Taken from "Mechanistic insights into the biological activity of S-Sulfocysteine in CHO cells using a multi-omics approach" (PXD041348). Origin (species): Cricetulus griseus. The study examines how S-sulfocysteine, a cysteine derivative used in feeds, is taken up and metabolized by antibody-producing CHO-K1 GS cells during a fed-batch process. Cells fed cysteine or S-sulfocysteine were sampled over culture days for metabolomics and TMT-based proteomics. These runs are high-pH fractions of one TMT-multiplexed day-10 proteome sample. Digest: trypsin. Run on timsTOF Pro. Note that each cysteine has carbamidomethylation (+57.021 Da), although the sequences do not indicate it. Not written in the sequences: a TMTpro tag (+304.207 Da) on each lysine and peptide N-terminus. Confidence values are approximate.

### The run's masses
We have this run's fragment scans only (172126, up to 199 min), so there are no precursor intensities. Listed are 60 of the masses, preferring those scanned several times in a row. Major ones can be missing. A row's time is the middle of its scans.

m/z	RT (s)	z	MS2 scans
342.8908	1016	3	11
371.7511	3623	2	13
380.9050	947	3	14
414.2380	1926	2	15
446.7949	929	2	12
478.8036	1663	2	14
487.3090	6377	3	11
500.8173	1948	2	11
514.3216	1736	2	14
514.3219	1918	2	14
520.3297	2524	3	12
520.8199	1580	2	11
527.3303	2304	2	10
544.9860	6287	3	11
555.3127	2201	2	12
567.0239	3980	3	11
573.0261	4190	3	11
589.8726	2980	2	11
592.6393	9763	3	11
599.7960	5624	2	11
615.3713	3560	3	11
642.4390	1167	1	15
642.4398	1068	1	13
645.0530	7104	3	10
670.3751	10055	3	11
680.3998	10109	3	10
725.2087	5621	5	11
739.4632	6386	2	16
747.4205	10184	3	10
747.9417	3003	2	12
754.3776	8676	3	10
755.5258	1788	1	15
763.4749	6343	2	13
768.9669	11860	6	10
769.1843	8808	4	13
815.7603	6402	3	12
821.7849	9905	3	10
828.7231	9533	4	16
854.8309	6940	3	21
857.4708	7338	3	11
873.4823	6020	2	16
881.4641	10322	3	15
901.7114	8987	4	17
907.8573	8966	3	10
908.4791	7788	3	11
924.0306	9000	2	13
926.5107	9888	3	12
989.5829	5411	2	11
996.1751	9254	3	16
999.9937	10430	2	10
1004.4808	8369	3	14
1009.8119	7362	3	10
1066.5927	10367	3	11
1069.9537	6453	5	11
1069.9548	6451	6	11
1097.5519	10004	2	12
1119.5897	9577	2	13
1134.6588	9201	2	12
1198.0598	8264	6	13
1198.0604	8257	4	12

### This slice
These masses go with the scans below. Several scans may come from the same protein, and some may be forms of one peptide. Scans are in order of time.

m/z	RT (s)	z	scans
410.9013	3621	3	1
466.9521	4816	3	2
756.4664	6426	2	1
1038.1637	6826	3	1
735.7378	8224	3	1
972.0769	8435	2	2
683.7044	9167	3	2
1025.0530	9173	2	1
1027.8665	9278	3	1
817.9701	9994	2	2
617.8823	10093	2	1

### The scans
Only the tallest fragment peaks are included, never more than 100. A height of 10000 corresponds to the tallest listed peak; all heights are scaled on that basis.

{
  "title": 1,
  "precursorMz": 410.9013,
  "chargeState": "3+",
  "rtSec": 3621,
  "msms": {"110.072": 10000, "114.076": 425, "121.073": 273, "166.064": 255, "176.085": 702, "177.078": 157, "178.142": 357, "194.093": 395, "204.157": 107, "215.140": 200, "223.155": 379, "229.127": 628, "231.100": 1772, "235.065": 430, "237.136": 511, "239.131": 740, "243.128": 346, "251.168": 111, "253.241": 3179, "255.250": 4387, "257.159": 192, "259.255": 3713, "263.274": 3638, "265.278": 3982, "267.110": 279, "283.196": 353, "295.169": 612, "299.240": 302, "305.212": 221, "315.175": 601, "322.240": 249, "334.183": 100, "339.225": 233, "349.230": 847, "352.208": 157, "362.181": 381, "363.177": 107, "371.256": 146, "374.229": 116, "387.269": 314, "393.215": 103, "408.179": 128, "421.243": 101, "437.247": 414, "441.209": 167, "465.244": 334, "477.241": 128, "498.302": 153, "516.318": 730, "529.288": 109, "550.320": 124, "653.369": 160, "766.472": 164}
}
Identified fragments: 387.27 [y3 +LVR], 516.32 [y4 +E], 653.37 [y5 +H], 766.47 [y6 +L], 465.24 [b1 +C], 257.16 [y2-NH3], 498.30 [y4-H2O], 437.25 [a1], 110.07 [Imm-H], 305.21 [tag ion]
Likeliest peptide: CLHELVR, probability 90%
Protein: Chitobiosyldiphosphodolichol beta-mannosyltransferase (A0A8C2MH69)

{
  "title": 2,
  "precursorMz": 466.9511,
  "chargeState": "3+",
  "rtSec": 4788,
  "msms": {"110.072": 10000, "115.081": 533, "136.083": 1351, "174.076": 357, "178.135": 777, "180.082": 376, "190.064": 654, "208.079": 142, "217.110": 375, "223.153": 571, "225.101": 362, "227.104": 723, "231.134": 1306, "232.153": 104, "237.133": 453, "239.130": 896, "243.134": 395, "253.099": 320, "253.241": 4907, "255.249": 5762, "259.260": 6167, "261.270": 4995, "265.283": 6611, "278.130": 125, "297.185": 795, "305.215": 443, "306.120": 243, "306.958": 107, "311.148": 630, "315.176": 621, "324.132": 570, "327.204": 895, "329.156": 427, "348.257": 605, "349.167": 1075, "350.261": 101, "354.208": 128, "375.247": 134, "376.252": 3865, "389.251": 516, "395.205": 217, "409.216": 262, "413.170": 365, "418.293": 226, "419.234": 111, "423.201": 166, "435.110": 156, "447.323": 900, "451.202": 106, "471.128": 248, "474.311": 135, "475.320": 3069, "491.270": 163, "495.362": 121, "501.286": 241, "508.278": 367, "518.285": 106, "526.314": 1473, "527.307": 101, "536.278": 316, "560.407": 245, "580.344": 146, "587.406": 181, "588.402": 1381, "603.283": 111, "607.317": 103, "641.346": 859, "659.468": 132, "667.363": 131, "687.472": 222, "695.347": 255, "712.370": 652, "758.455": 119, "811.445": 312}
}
Identified fragments: 389.25 [y3 +LTR], 526.31 [y4 +H], 641.35 [y5 +D], 712.37 [y6 +A], 811.45 [y7 +V], 376.25 [b1 +A], 475.32 [b2 +V], 588.40 [b3 +L], 687.47 [b4 +V], 695.35 [y6-NH3], 348.26 [a1], 447.32 [a2], 560.41 [a3], 324.13 [int. ADH], 423.20 [int. VADH], 110.07 [Imm-H], 305.22 [tag ion]
Likeliest peptide: AVLVADHLTR, probability 99%
Protein: DALR anticodon-binding domain-containing protein 3 isoform X1 (Dalrd3, A0A9J7H026)

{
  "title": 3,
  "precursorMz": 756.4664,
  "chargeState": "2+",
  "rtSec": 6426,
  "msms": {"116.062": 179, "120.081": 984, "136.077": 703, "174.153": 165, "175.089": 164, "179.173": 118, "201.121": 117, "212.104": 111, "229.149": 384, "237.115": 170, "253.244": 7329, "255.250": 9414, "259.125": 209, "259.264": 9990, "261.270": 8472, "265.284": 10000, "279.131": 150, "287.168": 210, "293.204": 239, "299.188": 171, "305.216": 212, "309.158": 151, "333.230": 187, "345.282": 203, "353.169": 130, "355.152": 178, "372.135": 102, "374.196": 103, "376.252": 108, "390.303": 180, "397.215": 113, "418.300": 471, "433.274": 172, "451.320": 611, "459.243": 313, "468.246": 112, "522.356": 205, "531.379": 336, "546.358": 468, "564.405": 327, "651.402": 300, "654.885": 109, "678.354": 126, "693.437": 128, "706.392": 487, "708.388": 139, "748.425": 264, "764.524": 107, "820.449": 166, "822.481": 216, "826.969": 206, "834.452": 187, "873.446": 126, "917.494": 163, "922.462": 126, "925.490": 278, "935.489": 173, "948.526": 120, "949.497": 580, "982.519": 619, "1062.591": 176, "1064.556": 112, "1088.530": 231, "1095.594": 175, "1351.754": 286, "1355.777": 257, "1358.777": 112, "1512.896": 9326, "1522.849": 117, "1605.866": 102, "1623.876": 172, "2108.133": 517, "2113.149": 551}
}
Identified fragments: -
Likeliest peptide: no peptide assigned

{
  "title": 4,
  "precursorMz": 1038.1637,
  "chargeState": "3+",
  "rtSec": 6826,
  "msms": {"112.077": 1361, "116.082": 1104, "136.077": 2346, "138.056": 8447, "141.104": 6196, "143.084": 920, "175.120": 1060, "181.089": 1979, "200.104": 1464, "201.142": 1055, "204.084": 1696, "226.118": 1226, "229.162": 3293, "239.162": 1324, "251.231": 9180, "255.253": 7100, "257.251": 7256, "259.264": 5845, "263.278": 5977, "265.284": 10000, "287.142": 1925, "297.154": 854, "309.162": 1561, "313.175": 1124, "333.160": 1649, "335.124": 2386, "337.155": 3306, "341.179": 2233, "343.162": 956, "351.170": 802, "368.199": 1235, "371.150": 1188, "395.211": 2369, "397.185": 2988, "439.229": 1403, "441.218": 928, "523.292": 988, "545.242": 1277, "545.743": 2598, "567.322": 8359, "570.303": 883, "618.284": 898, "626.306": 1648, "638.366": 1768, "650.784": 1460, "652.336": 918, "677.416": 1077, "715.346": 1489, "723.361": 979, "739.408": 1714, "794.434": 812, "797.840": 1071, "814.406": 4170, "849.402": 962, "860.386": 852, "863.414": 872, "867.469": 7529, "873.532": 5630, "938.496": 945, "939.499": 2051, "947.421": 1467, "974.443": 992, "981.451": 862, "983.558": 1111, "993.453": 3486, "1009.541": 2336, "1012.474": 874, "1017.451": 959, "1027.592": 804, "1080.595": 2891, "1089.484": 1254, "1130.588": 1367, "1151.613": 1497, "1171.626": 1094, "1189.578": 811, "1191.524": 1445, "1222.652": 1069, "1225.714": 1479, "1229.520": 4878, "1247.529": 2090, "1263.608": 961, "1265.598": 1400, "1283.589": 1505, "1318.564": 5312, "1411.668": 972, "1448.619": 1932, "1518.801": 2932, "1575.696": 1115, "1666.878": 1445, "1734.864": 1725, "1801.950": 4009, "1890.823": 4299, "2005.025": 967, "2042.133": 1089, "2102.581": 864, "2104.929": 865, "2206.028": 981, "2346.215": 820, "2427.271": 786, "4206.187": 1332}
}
Identified fragments: 175.12 [y1 +R], 567.32 [y5], 638.37 [y6 +A], 739.41 [y7 +T], 867.47 [y9 +GA], 938.50 [y10 +A], 1009.54 [y11 +A], 1080.60 [y12 +A], 1151.61 [y13 +A], 1222.65 [y14 +A], 1518.80 [y17 +PQA], 523.29 [b2 +MS], 814.41 [b4 +YQ], 974.44 [b5 +C], 1247.53 [b8 +ESG], 1318.56 [b9 +A], 1890.82 [b14], 1229.52 [b8-H2O], 200.10 [int. AAG], 297.15 [int. PQA], 341.18 [int. ATAP], 439.23 [int. PQAAA], 136.08 [Imm-Y]
Likeliest peptide: MSYQCESGAEFPQAAAAAAGATAPPTPR, probability 99%
Protein: Vezatin (Vezt, A0A8C2MI93)

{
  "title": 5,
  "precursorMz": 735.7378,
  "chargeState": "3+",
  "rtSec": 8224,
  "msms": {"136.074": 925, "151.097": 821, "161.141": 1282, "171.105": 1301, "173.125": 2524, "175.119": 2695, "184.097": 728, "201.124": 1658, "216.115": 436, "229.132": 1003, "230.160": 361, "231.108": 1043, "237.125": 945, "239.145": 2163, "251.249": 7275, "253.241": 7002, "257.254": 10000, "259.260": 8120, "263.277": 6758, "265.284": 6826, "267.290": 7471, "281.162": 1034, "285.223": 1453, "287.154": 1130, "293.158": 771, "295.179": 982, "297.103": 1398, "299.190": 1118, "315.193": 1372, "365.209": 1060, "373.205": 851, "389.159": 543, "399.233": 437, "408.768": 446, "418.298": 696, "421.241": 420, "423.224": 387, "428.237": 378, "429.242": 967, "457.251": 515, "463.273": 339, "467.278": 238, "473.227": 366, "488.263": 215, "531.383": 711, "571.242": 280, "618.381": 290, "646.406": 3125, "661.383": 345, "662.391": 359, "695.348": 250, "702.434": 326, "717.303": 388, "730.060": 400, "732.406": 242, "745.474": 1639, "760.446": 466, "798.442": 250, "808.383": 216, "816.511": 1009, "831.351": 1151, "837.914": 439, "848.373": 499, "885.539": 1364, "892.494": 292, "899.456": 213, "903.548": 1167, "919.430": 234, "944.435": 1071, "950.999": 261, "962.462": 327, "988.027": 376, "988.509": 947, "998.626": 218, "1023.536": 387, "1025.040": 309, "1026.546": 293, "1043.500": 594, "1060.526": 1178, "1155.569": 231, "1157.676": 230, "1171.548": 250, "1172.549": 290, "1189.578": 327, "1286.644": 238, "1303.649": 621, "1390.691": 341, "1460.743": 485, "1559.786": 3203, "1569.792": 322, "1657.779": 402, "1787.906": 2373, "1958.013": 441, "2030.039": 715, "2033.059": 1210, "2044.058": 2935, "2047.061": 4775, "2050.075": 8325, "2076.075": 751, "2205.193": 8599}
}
Identified fragments: 175.12 [y1 +R], 848.37 [y6], 1060.53 [y8 +VL], 1189.58 [y9 +E], 695.35 [y11²⁺ +SL], 1460.74 [y12 +A], 1559.79 [y13 +V], 837.91 [y14²⁺ +D], 1787.91 [y15 +L], 418.30 [b1 +I], 531.38 [b2 +L], 646.41 [b3 +D], 745.47 [b4 +V], 816.51 [b5 +A], 903.55 [b6 +S], 428.24 [y3-NH3], 717.30 [y5-NH3], 831.35 [y6-NH3], 944.44 [y7-NH3], 1043.50 [y8-NH3], 1171.55 [y9-H2O], 1172.55 [y9-NH3], 1657.78 [y14-NH3], 885.54 [b6-H2O], 998.63 [b7-H2O], 730.06 [p-NH3³⁺], 2205.19 [p]
Likeliest peptide: ILDVASLEVLNECNRR, probability 99%
Protein: Translational activator GCN1-like protein (H671_4g13390, A0A061I4X0)

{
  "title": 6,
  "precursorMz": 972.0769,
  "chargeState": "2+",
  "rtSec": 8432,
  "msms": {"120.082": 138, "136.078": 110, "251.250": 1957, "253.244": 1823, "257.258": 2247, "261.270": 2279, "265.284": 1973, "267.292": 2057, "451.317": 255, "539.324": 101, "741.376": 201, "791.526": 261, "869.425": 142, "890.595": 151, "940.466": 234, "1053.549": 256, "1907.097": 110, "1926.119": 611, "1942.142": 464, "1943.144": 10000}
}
Identified fragments: 451.32 [y1 +K], 791.53 [y4 +NLL], 890.60 [y5 +V], 741.38 [b4], 869.43 [b5 +Q], 940.47 [b6 +A], 1053.55 [b7 +I], 1943.14 [p]
Likeliest peptide: AYSDQAIVNLLK, probability 90%
Protein: Translational activator GCN1-like protein (H671_4g13390, A0A061I4X0)

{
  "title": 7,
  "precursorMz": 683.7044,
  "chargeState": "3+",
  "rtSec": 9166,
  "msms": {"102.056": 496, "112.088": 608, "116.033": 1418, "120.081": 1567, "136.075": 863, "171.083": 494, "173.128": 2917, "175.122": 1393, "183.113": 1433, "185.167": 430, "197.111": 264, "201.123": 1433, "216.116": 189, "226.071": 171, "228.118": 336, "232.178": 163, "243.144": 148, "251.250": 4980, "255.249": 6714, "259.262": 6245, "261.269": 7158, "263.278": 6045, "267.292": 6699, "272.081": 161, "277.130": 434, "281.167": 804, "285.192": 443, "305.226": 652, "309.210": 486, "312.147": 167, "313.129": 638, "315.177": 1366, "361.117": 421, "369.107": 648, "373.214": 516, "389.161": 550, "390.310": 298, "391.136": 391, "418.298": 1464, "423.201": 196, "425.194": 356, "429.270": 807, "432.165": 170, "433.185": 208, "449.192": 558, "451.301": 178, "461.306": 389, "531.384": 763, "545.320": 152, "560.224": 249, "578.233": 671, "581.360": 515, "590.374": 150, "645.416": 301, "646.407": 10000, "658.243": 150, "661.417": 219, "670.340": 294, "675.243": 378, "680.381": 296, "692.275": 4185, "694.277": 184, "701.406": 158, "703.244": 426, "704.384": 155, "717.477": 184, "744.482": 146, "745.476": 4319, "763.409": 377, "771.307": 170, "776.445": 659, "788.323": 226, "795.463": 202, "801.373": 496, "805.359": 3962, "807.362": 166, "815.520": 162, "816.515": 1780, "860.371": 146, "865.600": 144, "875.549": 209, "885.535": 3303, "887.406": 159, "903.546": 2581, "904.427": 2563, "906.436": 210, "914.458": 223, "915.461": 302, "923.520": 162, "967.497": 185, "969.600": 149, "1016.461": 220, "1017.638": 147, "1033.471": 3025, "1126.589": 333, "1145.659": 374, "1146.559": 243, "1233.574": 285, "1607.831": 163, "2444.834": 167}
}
Relative to scan 5, the neutral mass is about 156.10 Da lighter. Shared peaks include scan 5's b1, b2, b3, b4, b5 and b6. Moved by the same mass: scan 5's y6 to 692.28 (y5 here), y8 to 904.43 (y7 here), y9 to 1033.47 (y8 here).
Identified fragments: 449.19 [y3 +CNR], 578.23 [y4 +E], 692.28 [y5 +N], 805.36 [y6 +L], 904.43 [y7 +V], 1033.47 [y8 +E], 1146.56 [y9 +L], 1233.57 [y10 +S], 418.30 [b1 +I], 531.38 [b2 +L], 646.41 [b3 +D], 745.48 [b4 +V], 816.52 [b5 +A], 903.55 [b6 +S], 1145.66 [b8 +LE], 432.17 [y3-NH3], 560.22 [y4-H2O], 675.24 [y5-NH3], 887.41 [y7-NH3], 885.54 [b6-H2O], 717.48 [a4], 875.55 [a6], 102.06 [Imm-E], 112.09 [Imm-R-NH3]
Likeliest peptide: ILDVASLEVLNECNR, probability 99%
Protein: Translational activator GCN1-like protein (H671_4g13390, A0A061I4X0)

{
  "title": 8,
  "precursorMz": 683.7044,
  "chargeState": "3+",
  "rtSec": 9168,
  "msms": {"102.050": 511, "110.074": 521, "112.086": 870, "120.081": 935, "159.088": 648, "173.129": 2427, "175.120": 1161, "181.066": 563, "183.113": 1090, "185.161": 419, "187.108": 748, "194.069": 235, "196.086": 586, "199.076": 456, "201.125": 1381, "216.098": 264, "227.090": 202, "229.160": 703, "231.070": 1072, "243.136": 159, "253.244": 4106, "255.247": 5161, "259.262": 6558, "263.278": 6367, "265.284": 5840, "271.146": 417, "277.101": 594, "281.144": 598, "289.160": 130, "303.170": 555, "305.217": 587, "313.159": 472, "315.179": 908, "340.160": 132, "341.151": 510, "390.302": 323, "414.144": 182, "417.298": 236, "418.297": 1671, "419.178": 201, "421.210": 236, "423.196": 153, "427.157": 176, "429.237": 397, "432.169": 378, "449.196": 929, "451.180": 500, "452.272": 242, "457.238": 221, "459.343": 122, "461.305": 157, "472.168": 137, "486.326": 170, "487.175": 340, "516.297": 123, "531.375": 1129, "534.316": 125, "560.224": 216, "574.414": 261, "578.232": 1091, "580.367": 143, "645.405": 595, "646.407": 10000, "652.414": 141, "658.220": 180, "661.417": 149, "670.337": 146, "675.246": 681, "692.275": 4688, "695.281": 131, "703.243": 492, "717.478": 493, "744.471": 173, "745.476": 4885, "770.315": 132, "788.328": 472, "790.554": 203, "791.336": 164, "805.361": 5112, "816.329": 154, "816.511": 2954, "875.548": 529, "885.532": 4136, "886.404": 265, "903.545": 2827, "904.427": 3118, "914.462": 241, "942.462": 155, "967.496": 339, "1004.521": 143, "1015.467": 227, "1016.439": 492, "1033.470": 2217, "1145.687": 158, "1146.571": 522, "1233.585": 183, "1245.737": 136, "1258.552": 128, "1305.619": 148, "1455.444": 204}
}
Same precursor as scan 7 and at about the same time. The peaks in common include scan 7's b6, y3, y4, y5, y6, y7, y8 and y10.
Identified fragments: 175.12 [y1 +R], 289.16 [y2 +N], 449.20 [y3 +C], 578.23 [y4 +E], 692.28 [y5 +N], 805.36 [y6 +L], 904.43 [y7 +V], 1033.47 [y8 +E], 1233.59 [y10 +SL], 418.30 [b1 +I], 531.38 [b2 +L], 646.41 [b3 +D], 745.48 [b4 +V], 816.51 [b5 +A], 903.55 [b6 +S], 432.17 [y3-NH3], 560.22 [y4-H2O], 675.25 [y5-NH3], 788.33 [y6-NH3], 1015.47 [y8-H2O], 1016.44 [y8-NH3], 885.53 [b6-H2O], 390.30 [a1], 717.48 [a4], 875.55 [a6], 112.09 [Imm-R-NH3]
Likeliest peptide: ILDVASLEVLNECNR, probability 99%
Protein: Translational activator GCN1-like protein (H671_4g13390, A0A061I4X0)

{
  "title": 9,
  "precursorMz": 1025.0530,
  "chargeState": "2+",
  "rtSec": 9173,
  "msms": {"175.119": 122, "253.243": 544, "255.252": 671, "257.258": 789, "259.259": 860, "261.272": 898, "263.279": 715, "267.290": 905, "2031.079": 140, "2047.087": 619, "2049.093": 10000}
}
Identified fragments: 175.12 [y1 +R], 2049.09 [p]
Likeliest peptide: ILDVASLEVLNECNR, probability 60%
Protein: Translational activator GCN1-like protein (H671_4g13390, A0A061I4X0), if the peptide is right

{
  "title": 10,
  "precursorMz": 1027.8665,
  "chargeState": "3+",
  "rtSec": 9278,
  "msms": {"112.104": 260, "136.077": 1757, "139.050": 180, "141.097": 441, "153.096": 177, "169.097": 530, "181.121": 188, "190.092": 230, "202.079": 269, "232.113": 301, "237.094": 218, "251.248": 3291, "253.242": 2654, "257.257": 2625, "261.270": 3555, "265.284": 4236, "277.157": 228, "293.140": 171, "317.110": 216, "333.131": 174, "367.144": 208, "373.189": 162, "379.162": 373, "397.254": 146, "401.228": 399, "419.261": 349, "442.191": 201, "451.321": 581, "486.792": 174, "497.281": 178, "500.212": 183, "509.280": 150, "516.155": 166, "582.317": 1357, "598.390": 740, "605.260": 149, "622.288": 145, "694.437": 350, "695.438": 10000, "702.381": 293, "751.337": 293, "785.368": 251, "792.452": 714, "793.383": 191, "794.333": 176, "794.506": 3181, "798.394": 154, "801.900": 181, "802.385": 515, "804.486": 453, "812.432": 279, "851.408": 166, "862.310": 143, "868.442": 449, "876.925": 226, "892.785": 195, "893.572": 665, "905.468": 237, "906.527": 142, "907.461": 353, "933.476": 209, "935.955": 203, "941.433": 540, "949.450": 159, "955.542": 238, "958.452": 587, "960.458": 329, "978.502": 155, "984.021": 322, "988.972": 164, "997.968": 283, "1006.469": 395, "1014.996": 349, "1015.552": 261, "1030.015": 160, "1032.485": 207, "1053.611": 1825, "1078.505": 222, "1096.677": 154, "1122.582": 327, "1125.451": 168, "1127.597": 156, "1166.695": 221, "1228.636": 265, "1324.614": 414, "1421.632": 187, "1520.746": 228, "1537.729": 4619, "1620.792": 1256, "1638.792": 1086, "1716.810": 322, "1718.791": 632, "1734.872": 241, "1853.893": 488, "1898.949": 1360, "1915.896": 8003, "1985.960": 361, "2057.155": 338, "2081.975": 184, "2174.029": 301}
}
Identified fragments: 451.32 [y1 +K], 598.39 [y2 +F], 695.44 [y3 +P], 794.51 [y4 +V], 893.57 [y5 +V], 1053.61 [y6 +C], 1166.70 [y7 +I], 419.26 [b1 +N], 582.32 [b2 +Y], 792.45 [b4 +PL], 1122.58 [b7 +NSE], 1324.61 [b9 +SD], 1537.73 [b11 +NV], 1638.79 [b12 +T], 1915.90 [b14 +NY], 1421.63 [b10-NH3], 1520.75 [b11-NH3], 1620.79 [b12-H2O], 317.11 [int. SDN], 373.19 [int. ICV], 379.16 [int. TNY], 136.08 [Imm-Y]
Likeliest peptide: NYPLNSESDNVTNYICVVPFK, probability 99%
Protein: Vezatin (Vezt, A0A8C2MI93)

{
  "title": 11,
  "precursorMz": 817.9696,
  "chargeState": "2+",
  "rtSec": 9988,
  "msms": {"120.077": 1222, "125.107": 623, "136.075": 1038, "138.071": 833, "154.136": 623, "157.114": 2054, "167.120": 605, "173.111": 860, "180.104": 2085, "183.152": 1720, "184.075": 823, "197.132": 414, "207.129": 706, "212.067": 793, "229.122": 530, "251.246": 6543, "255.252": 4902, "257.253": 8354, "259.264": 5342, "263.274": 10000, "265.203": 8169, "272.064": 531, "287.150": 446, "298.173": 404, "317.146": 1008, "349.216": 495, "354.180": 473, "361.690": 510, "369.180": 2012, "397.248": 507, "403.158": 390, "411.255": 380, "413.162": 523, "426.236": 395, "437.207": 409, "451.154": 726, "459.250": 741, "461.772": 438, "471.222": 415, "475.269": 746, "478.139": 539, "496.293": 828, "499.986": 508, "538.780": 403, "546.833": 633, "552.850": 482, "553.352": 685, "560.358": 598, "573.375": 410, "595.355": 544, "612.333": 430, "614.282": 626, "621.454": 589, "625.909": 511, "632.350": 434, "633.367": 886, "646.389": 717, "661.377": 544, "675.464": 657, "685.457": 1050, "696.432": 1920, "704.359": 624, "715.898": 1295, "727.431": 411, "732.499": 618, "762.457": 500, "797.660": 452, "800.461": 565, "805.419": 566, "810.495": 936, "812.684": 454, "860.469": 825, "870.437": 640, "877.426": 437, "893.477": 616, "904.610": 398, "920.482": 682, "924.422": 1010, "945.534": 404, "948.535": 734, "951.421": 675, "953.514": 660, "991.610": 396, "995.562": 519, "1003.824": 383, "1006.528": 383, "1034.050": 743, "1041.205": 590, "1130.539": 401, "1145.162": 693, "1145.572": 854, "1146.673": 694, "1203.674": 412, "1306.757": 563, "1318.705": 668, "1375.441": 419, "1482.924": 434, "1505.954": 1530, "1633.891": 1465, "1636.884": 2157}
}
Identified fragments: -
Likeliest peptide: no peptide assigned

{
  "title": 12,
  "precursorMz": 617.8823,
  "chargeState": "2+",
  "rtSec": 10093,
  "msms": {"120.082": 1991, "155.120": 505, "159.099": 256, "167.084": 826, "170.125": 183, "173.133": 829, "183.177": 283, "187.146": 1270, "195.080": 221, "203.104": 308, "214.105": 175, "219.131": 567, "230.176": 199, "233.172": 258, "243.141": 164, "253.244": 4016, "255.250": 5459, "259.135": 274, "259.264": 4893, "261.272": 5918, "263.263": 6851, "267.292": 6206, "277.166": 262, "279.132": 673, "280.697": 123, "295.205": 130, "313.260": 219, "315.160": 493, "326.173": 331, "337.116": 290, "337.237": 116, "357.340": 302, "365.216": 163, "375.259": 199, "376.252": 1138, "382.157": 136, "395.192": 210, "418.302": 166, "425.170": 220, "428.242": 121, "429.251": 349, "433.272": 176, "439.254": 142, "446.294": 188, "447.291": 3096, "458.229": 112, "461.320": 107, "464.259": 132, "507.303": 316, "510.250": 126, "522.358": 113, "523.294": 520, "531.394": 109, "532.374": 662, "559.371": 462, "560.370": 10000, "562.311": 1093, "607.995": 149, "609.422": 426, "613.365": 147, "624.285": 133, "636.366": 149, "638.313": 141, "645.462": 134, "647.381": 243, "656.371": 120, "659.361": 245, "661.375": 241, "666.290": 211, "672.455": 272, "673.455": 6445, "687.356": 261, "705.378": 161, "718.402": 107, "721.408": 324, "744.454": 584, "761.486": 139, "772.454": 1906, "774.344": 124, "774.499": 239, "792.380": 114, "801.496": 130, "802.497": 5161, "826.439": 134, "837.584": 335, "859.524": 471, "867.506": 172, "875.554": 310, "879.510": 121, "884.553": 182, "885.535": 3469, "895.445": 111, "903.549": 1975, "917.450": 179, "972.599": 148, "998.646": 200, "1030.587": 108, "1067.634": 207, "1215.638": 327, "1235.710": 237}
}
Identified fragments: 219.13 [y2 +SL], 433.27 [y4 +TL], 562.31 [y5 +E], 859.52 [y8 +ALL], 376.25 [b1 +A], 447.29 [b2 +A], 560.37 [b3 +L], 673.46 [b4 +L], 802.50 [b5 +E], 903.55 [b6 +T], 885.54 [b6-H2O], 532.37 [a3], 645.46 [a4], 875.55 [a6]
Likeliest peptide: AALLETLSL, probability 98%
Protein: Translational activator GCN1-like protein (H671_4g13390, A0A061I4X0)

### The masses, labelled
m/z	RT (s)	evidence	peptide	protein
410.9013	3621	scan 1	CLHELVR	Chitobiosyldiphosphodolichol beta-mannosyltransferase (A0A8C2MH69)
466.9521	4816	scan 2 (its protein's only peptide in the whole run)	AVLVADHLTR	Dalrd3 (rests on one peptide)
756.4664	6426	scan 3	not assigned	-
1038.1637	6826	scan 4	MSYQCESGAEFPQAAAAAAGATAPPTPR	Vezt
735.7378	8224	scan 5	ILDVASLEVLNECNRR	Translational activator GCN1-like protein (A0A061I4X0)
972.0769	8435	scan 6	AYSDQAIVNLLK	Translational activator GCN1-like protein (A0A061I4X0)
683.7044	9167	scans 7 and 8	ILDVASLEVLNECNR	Translational activator GCN1-like protein (A0A061I4X0)
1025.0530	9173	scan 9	ILDVASLEVLNECNR (uncertain)	Translational activator GCN1-like protein (A0A061I4X0), if the peptide is right
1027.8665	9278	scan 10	NYPLNSESDNVTNYICVVPFK	Vezt
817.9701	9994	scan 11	not assigned	-
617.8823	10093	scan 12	AALLETLSL	Translational activator GCN1-like protein (A0A061I4X0)

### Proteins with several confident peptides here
- Scans 4 and 10: 2 peptides of Vezatin (Vezt, A0A8C2MI93). These scans cover residues 287-307 and 694-721 of its 785 residues.
- Scans 5, 6, 7, 8 and 12: 4 peptides of Translational activator GCN1-like protein (H671_4g13390, A0A061I4X0). These scans cover residues 2291-2299, 2593-2604 and 2618-2633 of its 2654 residues. Scan 9 may belong here too.